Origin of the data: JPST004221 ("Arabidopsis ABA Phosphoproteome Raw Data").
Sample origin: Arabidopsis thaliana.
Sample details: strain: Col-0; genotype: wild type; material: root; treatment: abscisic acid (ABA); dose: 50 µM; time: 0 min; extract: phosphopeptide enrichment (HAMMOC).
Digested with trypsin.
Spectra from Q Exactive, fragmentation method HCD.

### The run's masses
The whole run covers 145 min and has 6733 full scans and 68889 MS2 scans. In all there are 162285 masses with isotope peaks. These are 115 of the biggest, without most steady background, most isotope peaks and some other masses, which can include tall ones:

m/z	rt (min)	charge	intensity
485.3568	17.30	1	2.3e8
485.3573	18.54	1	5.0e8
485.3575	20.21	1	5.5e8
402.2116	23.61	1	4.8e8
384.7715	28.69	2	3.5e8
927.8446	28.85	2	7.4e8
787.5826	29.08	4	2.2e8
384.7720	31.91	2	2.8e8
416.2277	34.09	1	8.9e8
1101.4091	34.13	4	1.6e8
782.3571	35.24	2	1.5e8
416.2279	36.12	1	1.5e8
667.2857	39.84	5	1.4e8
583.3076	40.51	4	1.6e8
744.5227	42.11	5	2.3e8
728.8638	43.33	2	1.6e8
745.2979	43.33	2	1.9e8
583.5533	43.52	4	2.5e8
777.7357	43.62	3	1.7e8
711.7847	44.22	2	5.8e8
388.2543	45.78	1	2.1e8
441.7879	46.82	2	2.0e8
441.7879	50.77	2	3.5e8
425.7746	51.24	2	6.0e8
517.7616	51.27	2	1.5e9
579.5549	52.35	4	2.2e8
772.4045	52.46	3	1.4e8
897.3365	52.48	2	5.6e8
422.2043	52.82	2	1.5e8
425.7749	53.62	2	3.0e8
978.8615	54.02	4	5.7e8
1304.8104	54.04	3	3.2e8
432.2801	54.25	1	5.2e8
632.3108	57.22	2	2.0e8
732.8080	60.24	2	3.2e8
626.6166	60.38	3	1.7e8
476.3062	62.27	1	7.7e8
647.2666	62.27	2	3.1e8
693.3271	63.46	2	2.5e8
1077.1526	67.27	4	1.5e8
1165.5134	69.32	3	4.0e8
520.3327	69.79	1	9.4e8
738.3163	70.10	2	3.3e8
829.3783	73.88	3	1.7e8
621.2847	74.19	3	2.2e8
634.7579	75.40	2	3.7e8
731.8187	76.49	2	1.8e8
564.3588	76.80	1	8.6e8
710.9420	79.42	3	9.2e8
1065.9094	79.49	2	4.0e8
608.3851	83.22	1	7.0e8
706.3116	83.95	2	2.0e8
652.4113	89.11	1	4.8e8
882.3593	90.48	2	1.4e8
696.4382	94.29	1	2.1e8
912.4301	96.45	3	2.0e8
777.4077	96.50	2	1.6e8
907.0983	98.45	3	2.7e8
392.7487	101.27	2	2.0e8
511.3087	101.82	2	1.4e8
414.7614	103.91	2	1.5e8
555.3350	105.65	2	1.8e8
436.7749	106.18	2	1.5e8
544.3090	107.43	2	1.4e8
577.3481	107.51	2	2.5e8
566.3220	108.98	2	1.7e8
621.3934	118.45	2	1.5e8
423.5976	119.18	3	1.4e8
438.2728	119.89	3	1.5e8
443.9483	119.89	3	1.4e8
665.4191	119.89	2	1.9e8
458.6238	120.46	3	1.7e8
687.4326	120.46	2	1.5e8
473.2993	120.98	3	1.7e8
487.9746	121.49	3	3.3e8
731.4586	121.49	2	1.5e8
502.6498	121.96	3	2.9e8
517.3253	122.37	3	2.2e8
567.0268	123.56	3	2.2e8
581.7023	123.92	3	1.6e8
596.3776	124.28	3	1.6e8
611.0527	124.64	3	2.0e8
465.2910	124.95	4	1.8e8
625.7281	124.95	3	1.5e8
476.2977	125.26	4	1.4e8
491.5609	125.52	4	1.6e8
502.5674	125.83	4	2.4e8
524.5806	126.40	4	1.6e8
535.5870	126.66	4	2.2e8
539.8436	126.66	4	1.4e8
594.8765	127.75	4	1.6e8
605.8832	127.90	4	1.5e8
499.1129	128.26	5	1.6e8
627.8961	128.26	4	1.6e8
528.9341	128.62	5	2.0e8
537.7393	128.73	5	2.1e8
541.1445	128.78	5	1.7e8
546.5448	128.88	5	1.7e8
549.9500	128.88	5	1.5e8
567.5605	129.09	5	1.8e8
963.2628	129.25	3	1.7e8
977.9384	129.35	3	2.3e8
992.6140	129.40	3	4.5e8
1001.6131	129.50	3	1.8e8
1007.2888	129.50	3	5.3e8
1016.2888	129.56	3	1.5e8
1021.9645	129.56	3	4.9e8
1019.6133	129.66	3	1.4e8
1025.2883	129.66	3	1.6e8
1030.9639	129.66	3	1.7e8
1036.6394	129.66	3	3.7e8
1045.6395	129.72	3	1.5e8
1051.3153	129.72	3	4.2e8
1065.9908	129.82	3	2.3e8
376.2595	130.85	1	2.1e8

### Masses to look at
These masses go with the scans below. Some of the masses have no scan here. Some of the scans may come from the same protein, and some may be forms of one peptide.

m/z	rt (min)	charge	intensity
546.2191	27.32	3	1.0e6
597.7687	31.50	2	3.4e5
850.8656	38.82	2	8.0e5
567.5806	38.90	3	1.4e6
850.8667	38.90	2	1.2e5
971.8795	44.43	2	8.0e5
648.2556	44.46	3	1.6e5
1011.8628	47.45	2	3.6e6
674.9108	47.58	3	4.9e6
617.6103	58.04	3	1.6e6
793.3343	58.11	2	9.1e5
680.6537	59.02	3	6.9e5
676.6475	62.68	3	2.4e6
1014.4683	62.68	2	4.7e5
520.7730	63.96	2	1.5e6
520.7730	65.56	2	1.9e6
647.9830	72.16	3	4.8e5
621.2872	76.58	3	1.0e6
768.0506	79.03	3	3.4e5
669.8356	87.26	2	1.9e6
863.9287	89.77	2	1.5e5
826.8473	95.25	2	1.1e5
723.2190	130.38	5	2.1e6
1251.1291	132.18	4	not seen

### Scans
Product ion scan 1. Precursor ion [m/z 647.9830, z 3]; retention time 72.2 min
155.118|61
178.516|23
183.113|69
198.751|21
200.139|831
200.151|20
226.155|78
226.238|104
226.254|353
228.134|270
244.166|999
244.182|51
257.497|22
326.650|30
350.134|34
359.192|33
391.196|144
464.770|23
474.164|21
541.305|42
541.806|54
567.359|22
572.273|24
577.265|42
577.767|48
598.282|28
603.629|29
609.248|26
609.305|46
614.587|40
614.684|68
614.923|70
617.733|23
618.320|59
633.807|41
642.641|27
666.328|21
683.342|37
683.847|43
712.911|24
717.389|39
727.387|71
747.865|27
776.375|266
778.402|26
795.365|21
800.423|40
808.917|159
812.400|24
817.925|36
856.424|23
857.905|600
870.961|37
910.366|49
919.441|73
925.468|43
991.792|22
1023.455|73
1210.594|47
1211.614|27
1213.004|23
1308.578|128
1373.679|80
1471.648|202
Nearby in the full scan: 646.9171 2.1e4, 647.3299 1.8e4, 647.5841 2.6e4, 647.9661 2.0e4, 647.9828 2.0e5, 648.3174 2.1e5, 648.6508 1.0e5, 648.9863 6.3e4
Marked peaks:
y2 +PK	244.17
y3 +D	359.19
y11++	633.81
y12++ +V	683.34
y13++ +E	747.87
y14++ +G	776.38
y15++ +Y	857.91
y15+++	572.27
b2 +NL	228.13
b3 +Y	391.20
b5 +GE	577.27
y2-H2O	226.16
y14-H3PO4++	727.39
y15-H3PO4++	808.92
a2	200.14
internal YGE	350.13
y12++ 13C	683.85
Candidate sequences:
1. NLYGEVIGTRT[Phospho]EAVDPK (prob. 0.60)
2. NLYGEVIGT[Phospho]RTEAVDPK (prob. 0.30)
Source protein: Chlorophyll a-b binding protein CP29.2, chloroplastic (LHCB4.2, Q9XF88)

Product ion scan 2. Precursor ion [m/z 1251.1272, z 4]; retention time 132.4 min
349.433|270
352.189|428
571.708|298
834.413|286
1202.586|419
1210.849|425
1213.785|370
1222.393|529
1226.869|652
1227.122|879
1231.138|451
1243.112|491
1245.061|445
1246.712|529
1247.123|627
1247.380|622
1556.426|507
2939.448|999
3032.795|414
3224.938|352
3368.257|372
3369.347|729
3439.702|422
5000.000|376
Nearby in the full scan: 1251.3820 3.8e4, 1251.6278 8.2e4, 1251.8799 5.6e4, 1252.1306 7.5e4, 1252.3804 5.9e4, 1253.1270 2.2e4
Marked peaks: no ion series assigned
Candidate sequences: no reliable match

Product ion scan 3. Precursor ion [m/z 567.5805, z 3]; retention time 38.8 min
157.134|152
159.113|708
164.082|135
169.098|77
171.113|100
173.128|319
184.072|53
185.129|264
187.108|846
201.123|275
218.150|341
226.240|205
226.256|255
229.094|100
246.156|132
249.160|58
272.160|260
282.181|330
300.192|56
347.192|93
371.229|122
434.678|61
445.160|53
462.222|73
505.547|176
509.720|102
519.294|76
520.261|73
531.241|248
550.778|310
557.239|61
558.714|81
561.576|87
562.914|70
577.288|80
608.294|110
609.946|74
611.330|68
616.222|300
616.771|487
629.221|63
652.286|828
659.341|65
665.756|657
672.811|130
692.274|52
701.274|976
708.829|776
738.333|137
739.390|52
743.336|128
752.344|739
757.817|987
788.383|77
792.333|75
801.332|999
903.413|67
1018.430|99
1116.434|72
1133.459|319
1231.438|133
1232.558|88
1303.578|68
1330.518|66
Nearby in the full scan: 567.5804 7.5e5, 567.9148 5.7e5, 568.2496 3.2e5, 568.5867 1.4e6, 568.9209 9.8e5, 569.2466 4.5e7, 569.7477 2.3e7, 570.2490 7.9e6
Marked peaks:
y2 +AK	218.15
y3 +E	347.19
y4 +D	462.22
y5 +S[Phospho]	629.22
y9++	558.71
y10 +D	1231.44
y10++	616.22
y11++ +V	665.76
y12++ +A	701.27
y13++ +L	757.82
y13+++	505.55
y14++ +S	801.33
b2 +VS	187.11
b3 +L	300.19
b4 +A	371.23
y2-NH3	201.12
y5-H3PO4	531.24
y6-H3PO4	659.34
y7-H3PO4	788.38
y7-H2O++	434.68
y8-H3PO4	903.41
y9-H3PO4	1018.43
y9-H3PO4++	509.72
y10-H3PO4	1133.46
y11-H3PO4++	616.77
y12-H3PO4++	652.29
y12-H2O++	692.27
y13-H3PO4++	708.83
y14-H3PO4++	752.34
y14-H2O++	792.33
b2-H2O	169.10
b3-H2O	282.18
a2	159.11
precursor-H2O+++	561.58
internal LA-CO	157.13
internal AV	171.11
internal LA	185.13
internal SLA	272.16
internal VDDD	445.16
Candidate sequences:
1. VSLAVDDDEKS[Phospho]DEAK (prob. 0.99)
Source protein: H/ACA ribonucleoprotein complex non-core subunit NAF1 (NAF1, Q9LR70)

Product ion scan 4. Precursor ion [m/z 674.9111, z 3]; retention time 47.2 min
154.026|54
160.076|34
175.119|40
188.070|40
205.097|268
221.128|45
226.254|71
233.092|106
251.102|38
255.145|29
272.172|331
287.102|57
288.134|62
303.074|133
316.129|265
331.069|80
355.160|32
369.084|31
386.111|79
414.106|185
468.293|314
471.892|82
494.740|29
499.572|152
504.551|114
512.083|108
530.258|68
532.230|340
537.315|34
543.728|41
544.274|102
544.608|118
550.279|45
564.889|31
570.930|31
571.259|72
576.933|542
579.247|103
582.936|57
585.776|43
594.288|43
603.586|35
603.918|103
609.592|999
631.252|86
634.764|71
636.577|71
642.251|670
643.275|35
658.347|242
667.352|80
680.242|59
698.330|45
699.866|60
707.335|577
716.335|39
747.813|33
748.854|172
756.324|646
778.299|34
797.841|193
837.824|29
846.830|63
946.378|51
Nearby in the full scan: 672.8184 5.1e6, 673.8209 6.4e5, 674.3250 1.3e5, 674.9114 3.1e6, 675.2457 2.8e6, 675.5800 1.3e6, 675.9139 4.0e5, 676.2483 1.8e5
Marked peaks:
y1 +R	175.12
y2 +P	272.17
y4 +PV	468.29
y8++	543.73
y9++ +A	579.25
y10++ +Q	643.28
y12++ +PE	756.32
y12+++	504.55
y13++ +T[Phospho]	846.83
y13+++	564.89
b2 +S[Phospho]Y	331.07
b3 +T[Phospho]	512.08
y2-NH3	255.15
y5-H3PO4	537.32
y8-H3PO4++	494.74
y9-H3PO4++	530.26
y10-H3PO4++	594.29
y10-NH3++	634.76
y12-H3PO4++	707.34
y12-NH3++	747.81
y13-H3PO4++	797.84
y13-H2O++	837.82
b2-H3PO4	233.09
b3-H3PO4	414.11
a2	303.07
precursor-H3PO4+++	642.25
internal PEQ	355.16
Candidate sequences:
1. S[Phospho]YT[Phospho]PEQARS[Phospho]QS[Phospho]PVPR (prob. 0.98)
Source protein: Serine/arginine-rich SC35-like splicing factor SCL30A (SCL30A, Q9LHP2)

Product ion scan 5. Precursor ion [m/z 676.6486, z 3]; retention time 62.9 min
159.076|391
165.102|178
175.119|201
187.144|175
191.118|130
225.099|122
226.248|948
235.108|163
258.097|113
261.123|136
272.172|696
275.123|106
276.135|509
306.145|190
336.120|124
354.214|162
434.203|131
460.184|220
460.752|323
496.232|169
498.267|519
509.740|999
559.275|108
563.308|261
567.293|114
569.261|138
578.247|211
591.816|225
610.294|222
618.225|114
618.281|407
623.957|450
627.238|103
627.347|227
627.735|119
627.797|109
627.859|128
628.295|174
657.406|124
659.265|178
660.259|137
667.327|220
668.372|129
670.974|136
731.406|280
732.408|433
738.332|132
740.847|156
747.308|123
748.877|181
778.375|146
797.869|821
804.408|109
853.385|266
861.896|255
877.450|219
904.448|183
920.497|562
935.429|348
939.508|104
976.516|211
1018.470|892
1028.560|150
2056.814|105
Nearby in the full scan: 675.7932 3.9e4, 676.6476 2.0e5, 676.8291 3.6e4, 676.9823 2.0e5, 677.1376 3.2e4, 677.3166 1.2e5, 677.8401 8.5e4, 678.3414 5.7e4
Marked peaks:
y1 +R	175.12
y2 +P	272.17
y4 +PE	498.27
y9	1018.47
y9++	509.74
y10++ +V	559.28
y13++ +ESF	740.85
y14++ +N	797.87
y15++ +Q	861.90
y16++ +F	935.43
y16+++	623.96
b2 +SA	159.08
b3 +F	306.15
b4 +Q	434.20
y5-H3PO4	567.29
y9-H3PO4	920.50
y9-H3PO4++	460.75
y14-H3PO4++	748.88
y15-NH3++	853.39
b6-NH3	660.26
precursor-NH3+++	670.97
internal SF	235.11
internal FQ	276.14
internal PAGK	354.21
Candidate sequences:
1. SAFQNESFVPAGKS[Phospho]PEPR (prob. 0.99)
Source protein: FKBP12-interacting protein of 37 kDa (FIP37, Q9ZSZ8)

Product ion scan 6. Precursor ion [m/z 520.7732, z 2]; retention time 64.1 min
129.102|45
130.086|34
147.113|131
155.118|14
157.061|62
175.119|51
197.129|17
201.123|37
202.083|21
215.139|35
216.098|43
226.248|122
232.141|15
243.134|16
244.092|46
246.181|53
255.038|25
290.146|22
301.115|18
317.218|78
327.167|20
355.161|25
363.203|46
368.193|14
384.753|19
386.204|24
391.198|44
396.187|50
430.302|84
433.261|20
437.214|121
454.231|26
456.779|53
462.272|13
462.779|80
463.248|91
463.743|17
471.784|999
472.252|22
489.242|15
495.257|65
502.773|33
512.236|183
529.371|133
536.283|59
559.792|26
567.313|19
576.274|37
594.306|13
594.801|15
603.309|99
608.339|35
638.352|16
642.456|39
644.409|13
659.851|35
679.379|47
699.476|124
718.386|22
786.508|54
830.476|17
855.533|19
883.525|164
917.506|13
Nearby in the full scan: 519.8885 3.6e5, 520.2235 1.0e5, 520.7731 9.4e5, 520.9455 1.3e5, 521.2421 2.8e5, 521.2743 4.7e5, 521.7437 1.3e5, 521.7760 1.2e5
Marked peaks:
y1 +K	147.11
y2 +V	246.18
y3 +A	317.22
y4 +I	430.30
y5 +V	529.37
y6 +L	642.46
y7 +G	699.48
y8 +S	786.51
b2 +S[Phospho]S	255.04
y1-H2O	129.10
y1-NH3	130.09
y8-H2O++	384.75
y9-H2O	855.53
b2-H3PO4	157.06
b3-H3PO4	244.09
b4-H3PO4	301.12
precursor-H3PO4++	471.78
Candidate sequences:
1. S[Phospho]SSGLVIAVK (prob. 0.50)
2. SS[Phospho]SGLVIAVK (prob. 0.45)
Source protein: Probable serine/threonine-protein kinase PBL1 (PBL1, Q8H186)

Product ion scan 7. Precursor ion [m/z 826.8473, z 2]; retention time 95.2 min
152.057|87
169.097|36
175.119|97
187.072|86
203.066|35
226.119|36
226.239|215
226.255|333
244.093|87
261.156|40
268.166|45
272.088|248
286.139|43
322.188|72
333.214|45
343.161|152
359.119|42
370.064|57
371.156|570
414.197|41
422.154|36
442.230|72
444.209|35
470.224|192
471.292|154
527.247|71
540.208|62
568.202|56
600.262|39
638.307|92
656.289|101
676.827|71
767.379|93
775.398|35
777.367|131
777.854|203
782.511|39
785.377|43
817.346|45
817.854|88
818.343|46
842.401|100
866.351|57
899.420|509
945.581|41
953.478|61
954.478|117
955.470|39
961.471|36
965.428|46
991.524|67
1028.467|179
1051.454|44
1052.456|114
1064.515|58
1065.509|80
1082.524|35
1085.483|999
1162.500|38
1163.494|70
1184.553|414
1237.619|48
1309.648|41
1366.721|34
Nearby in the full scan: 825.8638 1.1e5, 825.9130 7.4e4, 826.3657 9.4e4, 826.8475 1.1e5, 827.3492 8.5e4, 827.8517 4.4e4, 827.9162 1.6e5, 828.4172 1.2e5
Marked peaks:
y1 +R	175.12
y2 +F	322.19
y5 +GC[Carbamidomethyl]V	638.31
y6 +F	785.38
y7 +G	842.40
y8 +G	899.42
y9 +E	1028.47
y10 +G	1085.48
y11 +V	1184.55
b2 +SD	203.07
b3 +S[Phospho]	370.06
b5 +VV	568.20
y13-H3PO4++	676.83
b3-H3PO4	272.09
b4-H3PO4	371.16
b5-H3PO4	470.22
b6-H3PO4	527.25
b7-H3PO4	656.29
a5	540.21
precursor-H3PO4++	777.85
internal GE	187.07
internal GEG	244.09
internal VGE	286.14
internal VGEG	343.16
Candidate sequences:
1. SDS[Phospho]VVGEGGFGC[Carbamidomethyl]VFR (prob. 0.90)
2. S[Phospho]DSVVGEGGFGC[Carbamidomethyl]VFR (prob. 0.05)
Source protein: Probable serine/threonine-protein kinase PBL1 (PBL1, Q8H186)

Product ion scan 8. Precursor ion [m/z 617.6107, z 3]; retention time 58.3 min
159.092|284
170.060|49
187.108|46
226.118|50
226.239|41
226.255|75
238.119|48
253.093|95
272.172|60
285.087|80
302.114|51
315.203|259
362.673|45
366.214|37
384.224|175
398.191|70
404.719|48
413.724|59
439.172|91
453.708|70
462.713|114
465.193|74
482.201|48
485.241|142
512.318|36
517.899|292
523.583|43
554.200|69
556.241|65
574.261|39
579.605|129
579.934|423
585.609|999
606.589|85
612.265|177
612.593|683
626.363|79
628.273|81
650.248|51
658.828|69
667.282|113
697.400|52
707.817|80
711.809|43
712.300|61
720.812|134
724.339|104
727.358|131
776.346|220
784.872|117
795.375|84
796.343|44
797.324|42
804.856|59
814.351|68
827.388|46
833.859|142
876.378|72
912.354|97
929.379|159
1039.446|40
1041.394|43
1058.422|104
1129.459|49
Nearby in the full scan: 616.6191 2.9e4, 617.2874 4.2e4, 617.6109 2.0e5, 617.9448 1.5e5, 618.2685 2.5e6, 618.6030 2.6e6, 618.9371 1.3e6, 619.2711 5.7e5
Marked peaks: no ion series assigned
Candidate sequences: no confident match

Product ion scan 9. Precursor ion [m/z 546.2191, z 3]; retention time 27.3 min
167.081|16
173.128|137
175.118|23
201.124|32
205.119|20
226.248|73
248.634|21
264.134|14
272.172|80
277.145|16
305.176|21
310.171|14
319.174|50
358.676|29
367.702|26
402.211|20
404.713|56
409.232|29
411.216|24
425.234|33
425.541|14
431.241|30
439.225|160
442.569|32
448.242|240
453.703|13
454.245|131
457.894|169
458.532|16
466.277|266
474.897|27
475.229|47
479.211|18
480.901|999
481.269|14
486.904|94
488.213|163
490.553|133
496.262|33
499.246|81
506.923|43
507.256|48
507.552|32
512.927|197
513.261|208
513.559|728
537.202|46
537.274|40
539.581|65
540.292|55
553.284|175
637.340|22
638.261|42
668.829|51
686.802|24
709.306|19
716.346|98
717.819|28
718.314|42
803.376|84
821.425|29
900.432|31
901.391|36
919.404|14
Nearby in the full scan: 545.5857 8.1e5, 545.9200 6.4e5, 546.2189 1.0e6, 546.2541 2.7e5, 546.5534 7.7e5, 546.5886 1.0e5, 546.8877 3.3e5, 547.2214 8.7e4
Marked peaks:
y1 +R	175.12
y2 +P	272.17
y4 +PP	466.28
y10++	686.80
y11+++ +P	490.55
b2-H3PO4	167.08
b3-H3PO4	264.13
b7-H3PO4++	453.70
b8-H3PO4++	537.20
precursor-H3PO4+++	513.56
Candidate sequences:
1. S[Phospho]PPRYS[Phospho]RS[Phospho]PPPR (prob. 0.50)
2. S[Phospho]PPRY[Phospho]SRS[Phospho]PPPR (prob. 0.35)
Source protein: Serine/arginine-rich SC35-like splicing factor SCL30A (SCL30A, Q9LHP2)

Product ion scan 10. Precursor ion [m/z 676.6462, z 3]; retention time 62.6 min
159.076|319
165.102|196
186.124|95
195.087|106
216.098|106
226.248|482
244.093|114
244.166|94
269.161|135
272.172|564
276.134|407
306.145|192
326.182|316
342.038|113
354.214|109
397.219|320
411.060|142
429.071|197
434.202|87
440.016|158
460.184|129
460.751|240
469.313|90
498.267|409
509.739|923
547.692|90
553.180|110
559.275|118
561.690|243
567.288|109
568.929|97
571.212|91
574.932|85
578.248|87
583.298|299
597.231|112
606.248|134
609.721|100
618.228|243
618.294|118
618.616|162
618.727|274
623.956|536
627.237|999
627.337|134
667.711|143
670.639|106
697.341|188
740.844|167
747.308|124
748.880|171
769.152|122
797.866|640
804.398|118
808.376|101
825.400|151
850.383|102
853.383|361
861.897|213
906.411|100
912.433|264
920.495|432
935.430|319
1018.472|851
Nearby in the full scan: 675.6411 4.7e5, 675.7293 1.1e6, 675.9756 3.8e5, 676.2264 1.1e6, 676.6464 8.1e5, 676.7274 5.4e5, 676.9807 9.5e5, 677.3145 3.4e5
Same precursor as scan 5 and at about the same time. Shared peaks include scan 5's y9, y9++, y10++, y13++, y14++, y15++, y16++ and y16+++.
Marked peaks:
y2 +PR	272.17
y4 +PE	498.27
y7 +GKS[Phospho]	850.38
y9 +PA	1018.47
y9++	509.74
y10++ +V	559.28
y13++ +ESF	740.84
y14++ +N	797.87
y15++ +Q	861.90
y15+++	574.93
y16++ +F	935.43
y16+++	623.96
b2 +SA	159.08
b3 +F	306.15
b4 +Q	434.20
y5-H3PO4	567.29
y9-H3PO4	920.50
y9-H3PO4++	460.75
y12-H3PO4++	627.34
y14-H3PO4++	748.88
y15-NH3++	853.38
precursor-H2O+++	670.64
internal GK	186.12
internal NE-CO	216.10
internal NE	244.09
internal FQ	276.13
internal PAGK	354.21
Candidate sequences:
1. SAFQNESFVPAGKS[Phospho]PEPR (prob. 0.99)
Source protein: FKBP12-interacting protein of 37 kDa (FIP37, Q9ZSZ8)

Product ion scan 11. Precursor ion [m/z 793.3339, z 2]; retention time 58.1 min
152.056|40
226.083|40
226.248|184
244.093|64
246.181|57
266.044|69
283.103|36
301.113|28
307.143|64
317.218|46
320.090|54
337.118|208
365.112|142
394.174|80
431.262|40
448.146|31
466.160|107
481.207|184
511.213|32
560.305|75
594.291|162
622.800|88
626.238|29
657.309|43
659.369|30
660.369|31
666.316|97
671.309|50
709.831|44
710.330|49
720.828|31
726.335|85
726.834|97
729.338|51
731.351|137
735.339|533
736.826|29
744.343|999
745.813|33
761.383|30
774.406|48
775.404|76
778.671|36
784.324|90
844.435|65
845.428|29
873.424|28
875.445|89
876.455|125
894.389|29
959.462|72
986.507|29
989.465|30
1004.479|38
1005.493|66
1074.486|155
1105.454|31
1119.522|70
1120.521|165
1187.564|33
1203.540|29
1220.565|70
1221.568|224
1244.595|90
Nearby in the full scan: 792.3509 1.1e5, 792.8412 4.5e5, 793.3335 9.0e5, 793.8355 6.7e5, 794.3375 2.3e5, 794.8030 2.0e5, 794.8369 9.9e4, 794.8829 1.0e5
Marked peaks:
y2 +C[Carbamidomethyl]K	307.14
y3 +S	394.17
y4 +S	481.21
y5 +L	594.29
y6 +H	731.35
y7 +L	844.44
y8 +D	959.46
y9 +D	1074.49
y10 +L	1187.56
y11 +G	1244.60
y11++	622.80
y12++ +S	666.32
y13++ +S	709.83
b10	1105.45
y12-H2O++	657.31
b3-H3PO4	244.09
b4-H3PO4	301.11
b9-H3PO4	894.39
precursor-H3PO4++	744.34
precursor-H2O++	784.32
y13++ 13C	710.33
Candidate sequences:
1. S[Phospho]SSGLDDLHLSSC[Carbamidomethyl]K (prob. 0.90)
Source protein: Probable serine/threonine-protein kinase PBL1 (PBL1, Q8H186)

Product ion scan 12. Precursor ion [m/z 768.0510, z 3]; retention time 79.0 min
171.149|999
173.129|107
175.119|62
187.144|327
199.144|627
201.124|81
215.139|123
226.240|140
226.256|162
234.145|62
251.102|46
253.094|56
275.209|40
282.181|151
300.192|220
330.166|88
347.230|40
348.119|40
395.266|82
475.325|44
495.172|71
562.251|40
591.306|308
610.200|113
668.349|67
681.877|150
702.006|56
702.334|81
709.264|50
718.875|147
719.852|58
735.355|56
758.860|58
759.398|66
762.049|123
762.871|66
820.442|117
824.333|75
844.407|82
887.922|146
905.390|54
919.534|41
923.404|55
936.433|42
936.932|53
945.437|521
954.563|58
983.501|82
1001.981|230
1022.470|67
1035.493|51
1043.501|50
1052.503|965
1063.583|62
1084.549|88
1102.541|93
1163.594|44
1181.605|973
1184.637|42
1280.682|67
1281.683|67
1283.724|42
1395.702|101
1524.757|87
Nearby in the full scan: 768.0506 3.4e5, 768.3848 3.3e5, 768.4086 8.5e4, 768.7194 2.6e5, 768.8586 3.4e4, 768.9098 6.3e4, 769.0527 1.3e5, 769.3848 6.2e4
Marked peaks:
y2 +KK	275.21
y4 +SL	475.33
y7 +SEE	820.44
y8 +Y	983.50
y9 +T	1084.55
y10 +P	1181.61
y10++	591.31
y11 +V	1280.68
y12 +D	1395.70
y13 +E	1524.76
y13++	762.87
y14++ +Y	844.41
y15++ +S	887.92
y16++ +D	945.44
y17++ +I	1001.98
y18++ +T	1052.50
y18+++	702.01
b2 +VV	199.14
b3 +T	300.19
b9	1022.47
y10-H2O	1163.59
y16-H2O++	936.43
y16-NH3++	936.93
y18-H2O++	1043.50
b3-H2O	282.18
b4-H2O	395.27
a2	171.15
precursor-H2O+++	762.05
internal VT-CO	173.13
internal TI-CO	187.14
internal VT	201.12
internal TI	215.14
internal SY	251.10
internal TID	330.17
internal DSYE	495.17
y18+++ 13C	702.33
y11 13C	1281.68
Candidate sequences:
1. VVTIDSYEDVPTYSEESLKK (prob. 0.99)
Source protein: Cysteine proteinase RD21A (RD21A, P43297)

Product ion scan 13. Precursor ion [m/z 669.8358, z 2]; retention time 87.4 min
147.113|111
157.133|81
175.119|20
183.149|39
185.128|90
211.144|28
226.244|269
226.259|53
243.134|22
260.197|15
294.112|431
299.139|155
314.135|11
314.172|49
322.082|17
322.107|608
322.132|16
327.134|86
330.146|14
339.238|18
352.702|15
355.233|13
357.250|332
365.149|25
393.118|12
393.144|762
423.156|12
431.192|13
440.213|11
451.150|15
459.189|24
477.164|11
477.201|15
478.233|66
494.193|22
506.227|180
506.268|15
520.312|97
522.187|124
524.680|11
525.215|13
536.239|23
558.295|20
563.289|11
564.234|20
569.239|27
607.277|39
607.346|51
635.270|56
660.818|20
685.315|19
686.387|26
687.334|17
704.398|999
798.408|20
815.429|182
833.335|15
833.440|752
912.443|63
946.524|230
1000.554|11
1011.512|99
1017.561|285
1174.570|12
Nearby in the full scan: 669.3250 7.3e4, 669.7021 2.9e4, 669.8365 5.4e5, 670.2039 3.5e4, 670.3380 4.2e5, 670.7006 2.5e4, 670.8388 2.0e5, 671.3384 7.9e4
Marked peaks:
y1 +K	147.11
y2 +I	260.20
y3 +P	357.25
y4 +Y	520.31
y5 +S	607.35
y6 +P	704.40
y6++	352.70
y7 +E	833.44
y8 +I	946.52
y9 +A	1017.56
b3 +C[Trioxidation]GI	322.11
b4 +A	393.14
b5 +I	506.23
b6 +E	635.27
y3-H2O	339.24
y6-H2O	686.39
y7-H2O	815.43
a3	294.11
a4	365.15
a5	478.23
a6	607.28
internal IA-CO	157.13
internal PI-CO	183.15
internal IA	185.13
internal PI	211.14
internal IE	243.13
internal EPS	314.14
internal AIE	314.17
internal GIAI	355.23
internal EPSY	477.20
internal PSYPI	558.30
Candidate sequences:
1. C[Trioxidation]GIAIEPSYPIK (prob. 0.80)
Source protein: Cysteine proteinase RD21A (RD21A, P43297), if the peptide is right

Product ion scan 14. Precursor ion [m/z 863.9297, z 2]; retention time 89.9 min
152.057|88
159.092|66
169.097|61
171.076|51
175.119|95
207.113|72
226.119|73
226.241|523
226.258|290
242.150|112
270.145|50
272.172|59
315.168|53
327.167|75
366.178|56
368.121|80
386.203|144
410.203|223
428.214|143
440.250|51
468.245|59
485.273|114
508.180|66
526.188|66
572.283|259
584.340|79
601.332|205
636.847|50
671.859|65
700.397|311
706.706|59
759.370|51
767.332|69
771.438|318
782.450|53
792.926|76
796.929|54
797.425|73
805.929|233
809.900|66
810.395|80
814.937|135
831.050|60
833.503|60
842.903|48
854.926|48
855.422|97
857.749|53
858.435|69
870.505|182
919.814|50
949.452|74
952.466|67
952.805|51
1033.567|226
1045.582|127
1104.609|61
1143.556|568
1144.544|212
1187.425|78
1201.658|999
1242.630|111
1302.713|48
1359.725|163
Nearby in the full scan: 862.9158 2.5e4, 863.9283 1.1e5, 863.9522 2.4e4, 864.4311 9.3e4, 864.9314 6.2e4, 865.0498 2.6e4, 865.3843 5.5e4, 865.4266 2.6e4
Marked peaks:
y1 +R	175.12
y6	700.40
y7 +A	771.44
y8 +V	870.51
y9 +Y	1033.57
y10 +A	1104.61
y11 +P	1201.66
y11++	601.33
y12 +T	1302.71
y13 +G	1359.73
b3 +S[Phospho]TV	368.12
b5 +GT	526.19
y13-NH3++	671.86
b2-H3PO4	171.08
b3-H3PO4	270.15
b4-H3PO4	327.17
b5-H3PO4	428.21
b5-H2O	508.18
b8-H3PO4	759.37
b9-H3PO4	858.44
precursor-H3PO4++	814.94
precursor-H2O++	854.93
precursor-NH3++	855.42
internal PA	169.10
Candidate sequences:
1. S[Phospho]TVGTPAYVAPEVLSR (prob. 0.70)
2. ST[Phospho]VGTPAYVAPEVLSR (prob. 0.20)
Source protein: Serine/threonine-protein kinase SRK2F (SRK2F, Q9SMQ4)

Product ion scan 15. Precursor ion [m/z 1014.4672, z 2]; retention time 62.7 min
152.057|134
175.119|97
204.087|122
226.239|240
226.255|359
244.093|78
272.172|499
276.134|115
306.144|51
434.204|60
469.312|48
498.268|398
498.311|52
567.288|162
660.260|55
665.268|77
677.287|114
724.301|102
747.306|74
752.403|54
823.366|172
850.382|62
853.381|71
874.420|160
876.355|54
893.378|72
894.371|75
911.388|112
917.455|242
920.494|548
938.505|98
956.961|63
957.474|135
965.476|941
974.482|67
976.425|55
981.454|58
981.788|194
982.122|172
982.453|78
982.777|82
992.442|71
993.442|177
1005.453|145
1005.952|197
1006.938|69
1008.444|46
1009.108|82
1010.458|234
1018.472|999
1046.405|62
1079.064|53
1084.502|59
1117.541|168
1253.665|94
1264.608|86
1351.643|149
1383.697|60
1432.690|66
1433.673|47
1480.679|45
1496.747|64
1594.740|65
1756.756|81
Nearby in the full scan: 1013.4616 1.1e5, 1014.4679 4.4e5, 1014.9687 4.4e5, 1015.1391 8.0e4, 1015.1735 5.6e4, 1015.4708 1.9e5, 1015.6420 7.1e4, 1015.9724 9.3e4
Same neutral mass as scan 10, in a different charge state and at about the same time. Recurring here: scan 10's b3, b4, y2, y4, y7 and y9.
Marked peaks:
y1 +R	175.12
y2 +P	272.17
y4 +PE	498.27
y5 +S[Phospho]	665.27
y7 +GK	850.38
y9 +PA	1018.47
y10 +V	1117.54
y11 +F	1264.61
y12 +S	1351.64
y13 +E	1480.68
b3 +SAF	306.14
b4 +Q	434.20
b6 +NE	677.29
b8 +SF	911.39
b9 +V	1010.46
b16	1756.76
y5-H3PO4	567.29
y7-H3PO4	752.40
y9-H3PO4	920.49
y12-H3PO4	1253.67
y14-H3PO4	1496.75
y15-NH3++	853.38
b6-NH3	660.26
b8-H2O	893.38
b8-NH3	894.37
b9-H2O	992.44
b14-H3PO4	1432.69
precursor-H3PO4++	965.48
precursor-H2O++	1005.45
precursor-NH3++	1005.95
internal NE	244.09
internal FQ	276.13
Candidate sequences:
1. SAFQNESFVPAGKS[Phospho]PEPR (prob. 0.99)
Source protein: FKBP12-interacting protein of 37 kDa (FIP37, Q9ZSZ8)

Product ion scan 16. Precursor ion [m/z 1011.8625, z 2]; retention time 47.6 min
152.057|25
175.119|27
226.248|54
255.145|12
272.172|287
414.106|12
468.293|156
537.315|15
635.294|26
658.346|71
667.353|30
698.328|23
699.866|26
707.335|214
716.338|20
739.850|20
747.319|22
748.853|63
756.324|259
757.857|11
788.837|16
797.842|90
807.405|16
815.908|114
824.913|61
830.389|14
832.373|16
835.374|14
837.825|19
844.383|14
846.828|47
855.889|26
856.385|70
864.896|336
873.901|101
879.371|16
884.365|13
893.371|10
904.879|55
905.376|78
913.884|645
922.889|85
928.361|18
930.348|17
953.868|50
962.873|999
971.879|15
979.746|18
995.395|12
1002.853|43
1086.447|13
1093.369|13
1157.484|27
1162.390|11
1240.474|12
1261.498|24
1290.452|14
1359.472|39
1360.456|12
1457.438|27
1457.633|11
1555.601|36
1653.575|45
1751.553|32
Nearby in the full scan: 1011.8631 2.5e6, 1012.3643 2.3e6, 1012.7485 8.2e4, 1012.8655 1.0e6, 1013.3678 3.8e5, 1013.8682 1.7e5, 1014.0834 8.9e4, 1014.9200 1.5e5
The same neutral mass as scan 4, in a different charge state and at about the same time. Recurring here: scan 4's y1, y2, y4, y12++ and y13++.
Marked peaks:
y1 +R	175.12
y2 +P	272.17
y4 +PV	468.29
y5 +S[Phospho]	635.29
y7 +S[Phospho]Q	930.35
y8 +R	1086.45
y9 +A	1157.48
y12++ +PEQ	756.32
y13++ +T[Phospho]	846.83
y14++ +Y	928.36
b8	1093.37
b13	1751.55
y2-NH3	255.15
y5-H3PO4	537.32
y7-H3PO4	832.37
y12-H3PO4++	707.34
y12-H2O++	747.32
y13-H3PO4++	797.84
y13-H2O++	837.83
y14-H3PO4++	879.37
b3-H3PO4	414.11
b8-H3PO4	995.40
b9-H3PO4	1162.39
b10-H3PO4	1290.45
b13-H3PO4	1653.58
precursor-H3PO4++	962.87
precursor-H2O++	1002.85
Candidate sequences:
1. S[Phospho]YT[Phospho]PEQARS[Phospho]QS[Phospho]PVPR (prob. 0.99)
Source protein: Serine/arginine-rich SC35-like splicing factor SCL30A (SCL30A, Q9LHP2)

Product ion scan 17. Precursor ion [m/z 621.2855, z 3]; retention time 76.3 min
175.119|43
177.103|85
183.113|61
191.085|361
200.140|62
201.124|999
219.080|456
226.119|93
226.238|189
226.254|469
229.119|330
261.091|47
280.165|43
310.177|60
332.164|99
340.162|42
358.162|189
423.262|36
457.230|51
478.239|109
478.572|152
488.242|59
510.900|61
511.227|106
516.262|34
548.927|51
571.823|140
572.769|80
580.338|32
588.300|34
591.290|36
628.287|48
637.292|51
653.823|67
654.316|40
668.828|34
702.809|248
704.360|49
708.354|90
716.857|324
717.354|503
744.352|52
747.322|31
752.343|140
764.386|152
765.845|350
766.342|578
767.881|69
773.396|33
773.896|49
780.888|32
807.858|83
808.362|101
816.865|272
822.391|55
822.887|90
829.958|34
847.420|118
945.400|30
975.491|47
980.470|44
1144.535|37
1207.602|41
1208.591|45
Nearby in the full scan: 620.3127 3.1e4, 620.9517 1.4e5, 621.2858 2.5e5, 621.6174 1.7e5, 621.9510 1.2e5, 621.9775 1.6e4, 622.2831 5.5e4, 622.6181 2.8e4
Marked peaks:
y2 +YK	310.18
y3 +I	423.26
y6 +PED	764.39
y7 +T[Phospho]	945.40
y9 +AK	1144.54
y9++	572.77
y10++ +E	637.29
y11++ +M	702.81
y12++ +V	752.34
y13++ +E	816.87
b2 +DI	229.12
b3 +E	358.16
b4 +V	457.23
y7-H3PO4	847.42
y10-H2O++	628.29
y11-H3PO4++	653.82
y13-H3PO4++	767.88
y13-H2O++	807.86
y13-NH3++	808.36
a2	201.12
Candidate sequences:
1. DIEVMEAKT[Phospho]PEDIYK selected as M+1 (prob. 0.99)
Source protein: 26S proteasome non-ATPase regulatory subunit 2 homolog A (RPN1A, Q9SIV2) (or a close relative)

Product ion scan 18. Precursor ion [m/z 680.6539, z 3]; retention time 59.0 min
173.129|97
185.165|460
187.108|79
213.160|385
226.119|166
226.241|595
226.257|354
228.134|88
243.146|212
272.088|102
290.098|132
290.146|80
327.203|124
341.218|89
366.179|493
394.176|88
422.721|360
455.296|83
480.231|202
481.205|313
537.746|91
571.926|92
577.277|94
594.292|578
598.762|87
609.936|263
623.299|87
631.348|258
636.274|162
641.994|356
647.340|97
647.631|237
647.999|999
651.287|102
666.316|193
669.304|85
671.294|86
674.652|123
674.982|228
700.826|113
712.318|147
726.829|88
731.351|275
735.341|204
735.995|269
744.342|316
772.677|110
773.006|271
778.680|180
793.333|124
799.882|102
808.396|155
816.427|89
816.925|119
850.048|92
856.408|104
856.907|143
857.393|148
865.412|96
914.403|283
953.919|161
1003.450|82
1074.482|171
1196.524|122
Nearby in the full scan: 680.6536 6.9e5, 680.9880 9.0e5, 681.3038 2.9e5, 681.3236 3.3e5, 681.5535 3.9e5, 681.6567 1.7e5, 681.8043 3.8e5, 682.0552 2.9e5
Relative to scan 11, the neutral mass is about 454.29 Da heavier. The peaks in common include scan 11's y3, y4, y5, y6, y9 and y12++.
Marked peaks:
y3 +SC[Carbamidomethyl]K	394.18
y4 +S	481.21
y5 +L	594.29
y6 +H	731.35
y6++	366.18
y7++ +L	422.72
y8++ +D	480.23
y9 +D	1074.48
y9++	537.75
y12++ +SGL	666.32
y14++ +SS[Phospho]	793.33
y15+++ +K	571.93
y16++ +N	914.40
y16+++	609.94
y17+++ +L	647.63
b2 +VL	213.16
b3 +N	327.20
b4 +K	455.30
b11	1196.52
b11++	598.76
y13-H3PO4++	700.83
y14-H3PO4++	744.34
y15-H3PO4++	808.40
y16-H3PO4++	865.41
a2	185.17
precursor-H3PO4+++	648.00
precursor-H2O+++	674.65
precursor-NH3+++	674.98
internal LN	228.13
internal NK	243.15
Candidate sequences:
1. VLNKSS[Phospho]SGLDDLHLSSC[Carbamidomethyl]K (prob. 0.80)
2. VLNKS[Phospho]SSGLDDLHLSSC[Carbamidomethyl]K (prob. 0.10)
3. VLNKSSS[Phospho]GLDDLHLSSC[Carbamidomethyl]K (prob. 0.05)
Source protein: Probable serine/threonine-protein kinase PBL1 (PBL1, Q8H186)

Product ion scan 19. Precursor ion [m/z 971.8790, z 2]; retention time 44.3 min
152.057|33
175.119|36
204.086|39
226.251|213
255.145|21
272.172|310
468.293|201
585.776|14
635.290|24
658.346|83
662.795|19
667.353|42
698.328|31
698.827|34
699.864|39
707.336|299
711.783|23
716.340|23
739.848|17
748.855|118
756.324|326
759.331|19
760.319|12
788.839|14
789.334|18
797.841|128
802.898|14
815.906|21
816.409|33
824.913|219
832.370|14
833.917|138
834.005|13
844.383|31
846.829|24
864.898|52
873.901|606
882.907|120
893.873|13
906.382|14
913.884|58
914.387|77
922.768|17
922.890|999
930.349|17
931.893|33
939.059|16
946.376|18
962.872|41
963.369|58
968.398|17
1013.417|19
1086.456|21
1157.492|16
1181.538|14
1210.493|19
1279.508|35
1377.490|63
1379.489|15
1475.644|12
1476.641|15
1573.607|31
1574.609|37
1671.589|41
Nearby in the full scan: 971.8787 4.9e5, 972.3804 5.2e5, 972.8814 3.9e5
Compared with scan 16, the neutral mass is about 79.97 Da lighter. Recurring here: that scan's y2, y4, y5, y7, y8, y9, y12++ and y13++. Shifted by that mass: that scan's b8 to 1013.42, b13 to 1671.59.
Marked peaks:
y1 +R	175.12
y2 +P	272.17
y4 +PV	468.29
y5 +S[Phospho]	635.29
y7 +S[Phospho]Q	930.35
y8 +R	1086.46
y9 +A	1157.49
y12++ +PEQ	756.32
y13++ +T[Phospho]	846.83
b8	1013.42
b13	1671.59
y2-NH3	255.15
y7-H3PO4	832.37
y12-H3PO4++	707.34
y13-H3PO4++	797.84
b7-H3PO4	759.33
b10-H3PO4	1210.49
b11-H3PO4	1377.49
b13-H3PO4	1573.61
precursor-H3PO4++	922.89
precursor-H2O++	962.87
precursor-NH3++	963.37
b13-H3PO4 13C	1574.61
Candidate sequences:
1. SYT[Phospho]PEQARS[Phospho]QS[Phospho]PVPR (prob. 0.98)
Source protein: Serine/arginine-rich SC35-like splicing factor SCL30A (SCL30A, Q9LHP2)

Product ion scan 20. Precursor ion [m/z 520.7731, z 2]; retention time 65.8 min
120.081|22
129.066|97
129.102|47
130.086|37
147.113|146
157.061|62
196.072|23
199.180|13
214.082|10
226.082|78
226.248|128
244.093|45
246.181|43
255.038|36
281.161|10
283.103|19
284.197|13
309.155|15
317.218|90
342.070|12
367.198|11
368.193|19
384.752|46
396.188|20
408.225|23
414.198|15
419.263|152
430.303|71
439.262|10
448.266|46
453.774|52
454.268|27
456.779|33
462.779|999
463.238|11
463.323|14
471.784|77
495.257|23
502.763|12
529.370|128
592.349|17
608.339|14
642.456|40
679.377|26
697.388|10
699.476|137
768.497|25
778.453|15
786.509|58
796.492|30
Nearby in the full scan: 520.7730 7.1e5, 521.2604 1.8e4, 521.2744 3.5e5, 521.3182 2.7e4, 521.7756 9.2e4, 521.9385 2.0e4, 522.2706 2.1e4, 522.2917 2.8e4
Marked peaks:
y1 +K	147.11
y2 +V	246.18
y3 +A	317.22
y4 +I	430.30
y5 +V	529.37
y6 +L	642.46
y7 +G	699.48
y8 +S	786.51
b2 +S[Phospho]S	255.04
b3 +S	342.07
y1-H2O	129.10
y1-NH3	130.09
y8-H2O	768.50
y8-H2O++	384.75
b2-H3PO4	157.06
b3-H3PO4	244.09
b5-H3PO4	414.20
b8-H3PO4	697.39
precursor-H3PO4++	471.78
internal VIA	284.20
Candidate sequences:
1. S[Phospho]SSGLVIAVK (prob. 0.50)
2. SS[Phospho]SGLVIAVK (prob. 0.45)
Source protein: Probable serine/threonine-protein kinase PBL1 (PBL1, Q8H186)

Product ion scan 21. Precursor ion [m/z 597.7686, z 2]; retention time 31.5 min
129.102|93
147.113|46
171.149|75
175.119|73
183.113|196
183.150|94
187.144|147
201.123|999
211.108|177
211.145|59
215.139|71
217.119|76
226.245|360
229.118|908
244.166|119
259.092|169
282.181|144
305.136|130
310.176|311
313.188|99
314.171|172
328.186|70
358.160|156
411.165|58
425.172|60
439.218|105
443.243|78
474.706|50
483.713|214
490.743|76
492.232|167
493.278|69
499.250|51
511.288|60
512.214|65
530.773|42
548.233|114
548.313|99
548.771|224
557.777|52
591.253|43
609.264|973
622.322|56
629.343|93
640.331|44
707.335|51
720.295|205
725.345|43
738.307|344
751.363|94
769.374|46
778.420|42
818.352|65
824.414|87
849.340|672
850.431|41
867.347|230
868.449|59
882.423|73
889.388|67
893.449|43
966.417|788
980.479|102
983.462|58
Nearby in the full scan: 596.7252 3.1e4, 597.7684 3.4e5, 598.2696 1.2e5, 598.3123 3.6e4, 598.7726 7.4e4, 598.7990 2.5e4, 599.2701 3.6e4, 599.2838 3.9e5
Marked peaks:
y1 +K	147.11
y2 +P	244.17
y3 +S[Phospho]	411.17
y4 +T	512.21
y5 +P	609.26
y5++	305.14
y6 +E	738.31
y7 +E	867.35
y8 +V	966.42
y8++	483.71
b2 +EV	229.12
b3 +V	328.19
y1-H2O	129.10
y3-H3PO4	313.19
y5-H3PO4	511.29
y5-H2O	591.25
y6-H3PO4	640.33
y6-H2O	720.30
y7-H3PO4	769.37
y7-H2O	849.34
y7-H2O++	425.17
y8-H3PO4	868.45
y8-H2O++	474.71
b2-H2O	211.11
b3-H2O	310.18
b4-H2O	439.22
a2	201.12
internal EE	259.09
internal VEE	358.16
Candidate sequences:
1. EVVEEPTS[Phospho]PK (prob. 0.99)
Source protein: F16L1.4 protein (F16L1.4, Q9LM19)

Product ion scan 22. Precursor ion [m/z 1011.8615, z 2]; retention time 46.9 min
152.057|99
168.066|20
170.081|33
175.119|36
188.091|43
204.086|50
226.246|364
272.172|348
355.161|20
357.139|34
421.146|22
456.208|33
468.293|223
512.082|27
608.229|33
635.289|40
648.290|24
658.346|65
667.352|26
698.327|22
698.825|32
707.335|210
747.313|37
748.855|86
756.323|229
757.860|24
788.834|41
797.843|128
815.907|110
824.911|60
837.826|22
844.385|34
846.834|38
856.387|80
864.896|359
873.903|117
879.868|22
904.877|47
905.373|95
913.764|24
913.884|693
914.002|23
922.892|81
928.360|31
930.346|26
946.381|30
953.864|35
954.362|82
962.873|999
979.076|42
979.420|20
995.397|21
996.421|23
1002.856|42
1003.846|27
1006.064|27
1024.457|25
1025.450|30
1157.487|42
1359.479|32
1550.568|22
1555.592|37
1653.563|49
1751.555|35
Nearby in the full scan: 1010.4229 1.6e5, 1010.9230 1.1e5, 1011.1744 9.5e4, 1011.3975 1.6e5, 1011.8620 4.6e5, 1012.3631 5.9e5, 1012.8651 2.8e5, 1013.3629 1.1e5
Same precursor as scan 16. Shared peaks include scan 16's y2, y4, y5, y7, y9, y12++, y13++ and y14++.
Marked peaks:
y1 +R	175.12
y2 +P	272.17
y4 +PV	468.29
y5 +S[Phospho]	635.29
y7 +S[Phospho]Q	930.35
y9 +AR	1157.49
y12++ +PEQ	756.32
y13++ +T[Phospho]	846.83
y14++ +Y	928.36
b3 +S[Phospho]YT[Phospho]	512.08
b13	1751.56
y12-H3PO4++	707.34
y12-H2O++	747.31
y13-H3PO4++	797.84
y13-H2O++	837.83
b8-H3PO4	995.40
b13-H3PO4	1653.56
precursor-H3PO4++	962.87
precursor-H2O++	1002.86
internal PEQ	355.16
Candidate sequences:
1. S[Phospho]YT[Phospho]PEQARS[Phospho]QS[Phospho]PVPR (prob. 0.98)
Source protein: Serine/arginine-rich SC35-like splicing factor SCL30A (SCL30A, Q9LHP2)

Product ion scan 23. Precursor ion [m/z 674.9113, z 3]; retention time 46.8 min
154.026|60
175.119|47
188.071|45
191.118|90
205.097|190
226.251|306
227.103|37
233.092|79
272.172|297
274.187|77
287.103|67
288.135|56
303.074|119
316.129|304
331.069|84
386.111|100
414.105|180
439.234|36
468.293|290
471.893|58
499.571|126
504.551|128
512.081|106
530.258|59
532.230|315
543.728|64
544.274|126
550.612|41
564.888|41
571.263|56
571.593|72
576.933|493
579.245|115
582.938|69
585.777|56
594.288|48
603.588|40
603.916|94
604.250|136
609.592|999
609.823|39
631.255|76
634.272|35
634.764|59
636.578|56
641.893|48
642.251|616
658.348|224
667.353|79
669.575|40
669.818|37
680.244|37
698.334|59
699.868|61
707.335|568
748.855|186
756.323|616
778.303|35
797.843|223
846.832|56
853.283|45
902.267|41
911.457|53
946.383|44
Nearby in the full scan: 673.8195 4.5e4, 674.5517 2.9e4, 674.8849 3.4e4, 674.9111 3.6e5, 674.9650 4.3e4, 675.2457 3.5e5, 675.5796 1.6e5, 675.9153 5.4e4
Same precursor as scan 4 and at about the same time. Recurring here: scan 4's y2, y4, y8++, y9++, y12++, y12+++, y13++ and y13+++.
Marked peaks:
y1 +R	175.12
y2 +P	272.17
y4 +PV	468.29
y8++	543.73
y9++ +A	579.25
y12++ +PEQ	756.32
y12+++	504.55
y13++ +T[Phospho]	846.83
y13+++	564.89
b2 +S[Phospho]Y	331.07
b3 +T[Phospho]	512.08
y9-H3PO4++	530.26
y10-H3PO4++	594.29
y10-H2O++	634.27
y10-NH3++	634.76
y12-H3PO4++	707.34
y13-H3PO4++	797.84
b2-H3PO4	233.09
b3-H3PO4	414.11
a2	303.07
precursor-H3PO4+++	642.25
internal PE	227.10
Candidate sequences:
1. S[Phospho]YT[Phospho]PEQARS[Phospho]QS[Phospho]PVPR (prob. 0.95)
Source protein: Serine/arginine-rich SC35-like splicing factor SCL30A (SCL30A, Q9LHP2)

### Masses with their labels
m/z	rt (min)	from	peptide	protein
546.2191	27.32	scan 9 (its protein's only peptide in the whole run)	S[Phospho]PPRYS[Phospho]RS[Phospho]PPPR (site uncertain)	SCL30A (rests on one peptide)
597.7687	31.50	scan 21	EVVEEPTS[Phospho]PK	F16L1.4
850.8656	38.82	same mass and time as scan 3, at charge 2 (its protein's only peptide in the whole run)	VSLAVDDDEKS[Phospho]DEAK	NAF1 (rests on one peptide)
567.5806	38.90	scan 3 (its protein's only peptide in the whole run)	VSLAVDDDEKS[Phospho]DEAK	NAF1 (rests on one peptide)
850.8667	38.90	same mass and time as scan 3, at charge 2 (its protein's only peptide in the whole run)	VSLAVDDDEKS[Phospho]DEAK	NAF1 (rests on one peptide)
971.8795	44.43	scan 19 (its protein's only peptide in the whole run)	SYT[Phospho]PEQARS[Phospho]QS[Phospho]PVPR	SCL30A (rests on one peptide)
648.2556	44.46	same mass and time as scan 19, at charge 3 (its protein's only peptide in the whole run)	SYT[Phospho]PEQARS[Phospho]QS[Phospho]PVPR	SCL30A (rests on one peptide)
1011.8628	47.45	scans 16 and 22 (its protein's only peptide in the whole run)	S[Phospho]YT[Phospho]PEQARS[Phospho]QS[Phospho]PVPR	SCL30A (rests on one peptide)
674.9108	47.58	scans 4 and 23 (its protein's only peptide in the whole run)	S[Phospho]YT[Phospho]PEQARS[Phospho]QS[Phospho]PVPR	SCL30A (rests on one peptide)
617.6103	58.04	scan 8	unassigned	-
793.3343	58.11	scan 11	S[Phospho]SSGLDDLHLSSC[Carbamidomethyl]K	PBL1
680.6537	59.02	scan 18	VLNKSS[Phospho]SGLDDLHLSSC[Carbamidomethyl]K (site uncertain)	PBL1
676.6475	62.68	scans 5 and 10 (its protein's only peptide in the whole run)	SAFQNESFVPAGKS[Phospho]PEPR	FIP37 (rests on one peptide)
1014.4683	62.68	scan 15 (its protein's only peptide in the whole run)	SAFQNESFVPAGKS[Phospho]PEPR	FIP37 (rests on one peptide)
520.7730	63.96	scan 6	S[Phospho]SSGLVIAVK (site uncertain)	PBL1
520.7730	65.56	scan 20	S[Phospho]SSGLVIAVK (site uncertain)	PBL1
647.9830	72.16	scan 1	NLYGEVIGTRT[Phospho]EAVDPK (site uncertain)	LHCB4.2
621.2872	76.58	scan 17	DIEVMEAKT[Phospho]PEDIYK selected as M+1	RPN1A (or a close relative)
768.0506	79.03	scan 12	VVTIDSYEDVPTYSEESLKK	RD21A
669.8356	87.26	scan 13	C[Trioxidation]GIAIEPSYPIK (uncertain)	RD21A, if the peptide is right
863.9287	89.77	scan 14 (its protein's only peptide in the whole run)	S[Phospho]TVGTPAYVAPEVLSR (site uncertain)	SRK2F (rests on one peptide)
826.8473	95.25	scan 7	SDS[Phospho]VVGEGGFGC[Carbamidomethyl]VFR (site uncertain)	PBL1
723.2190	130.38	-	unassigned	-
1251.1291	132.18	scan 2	unassigned	-

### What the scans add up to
- Scans 4, 9, 16, 19, 22 and 23: 2 peptides of Serine/arginine-rich SC35-like splicing factor SCL30A (SCL30A, Q9LHP2). These scans cover residues 141-152 and 227-241 of its 262 residues.
- Scans 6, 7, 11, 18 and 20: 4 peptides of Probable serine/threonine-protein kinase PBL1 (PBL1, Q8H186). These scans cover residues 9-26, 63-77 and 90-99 of its 389 residues.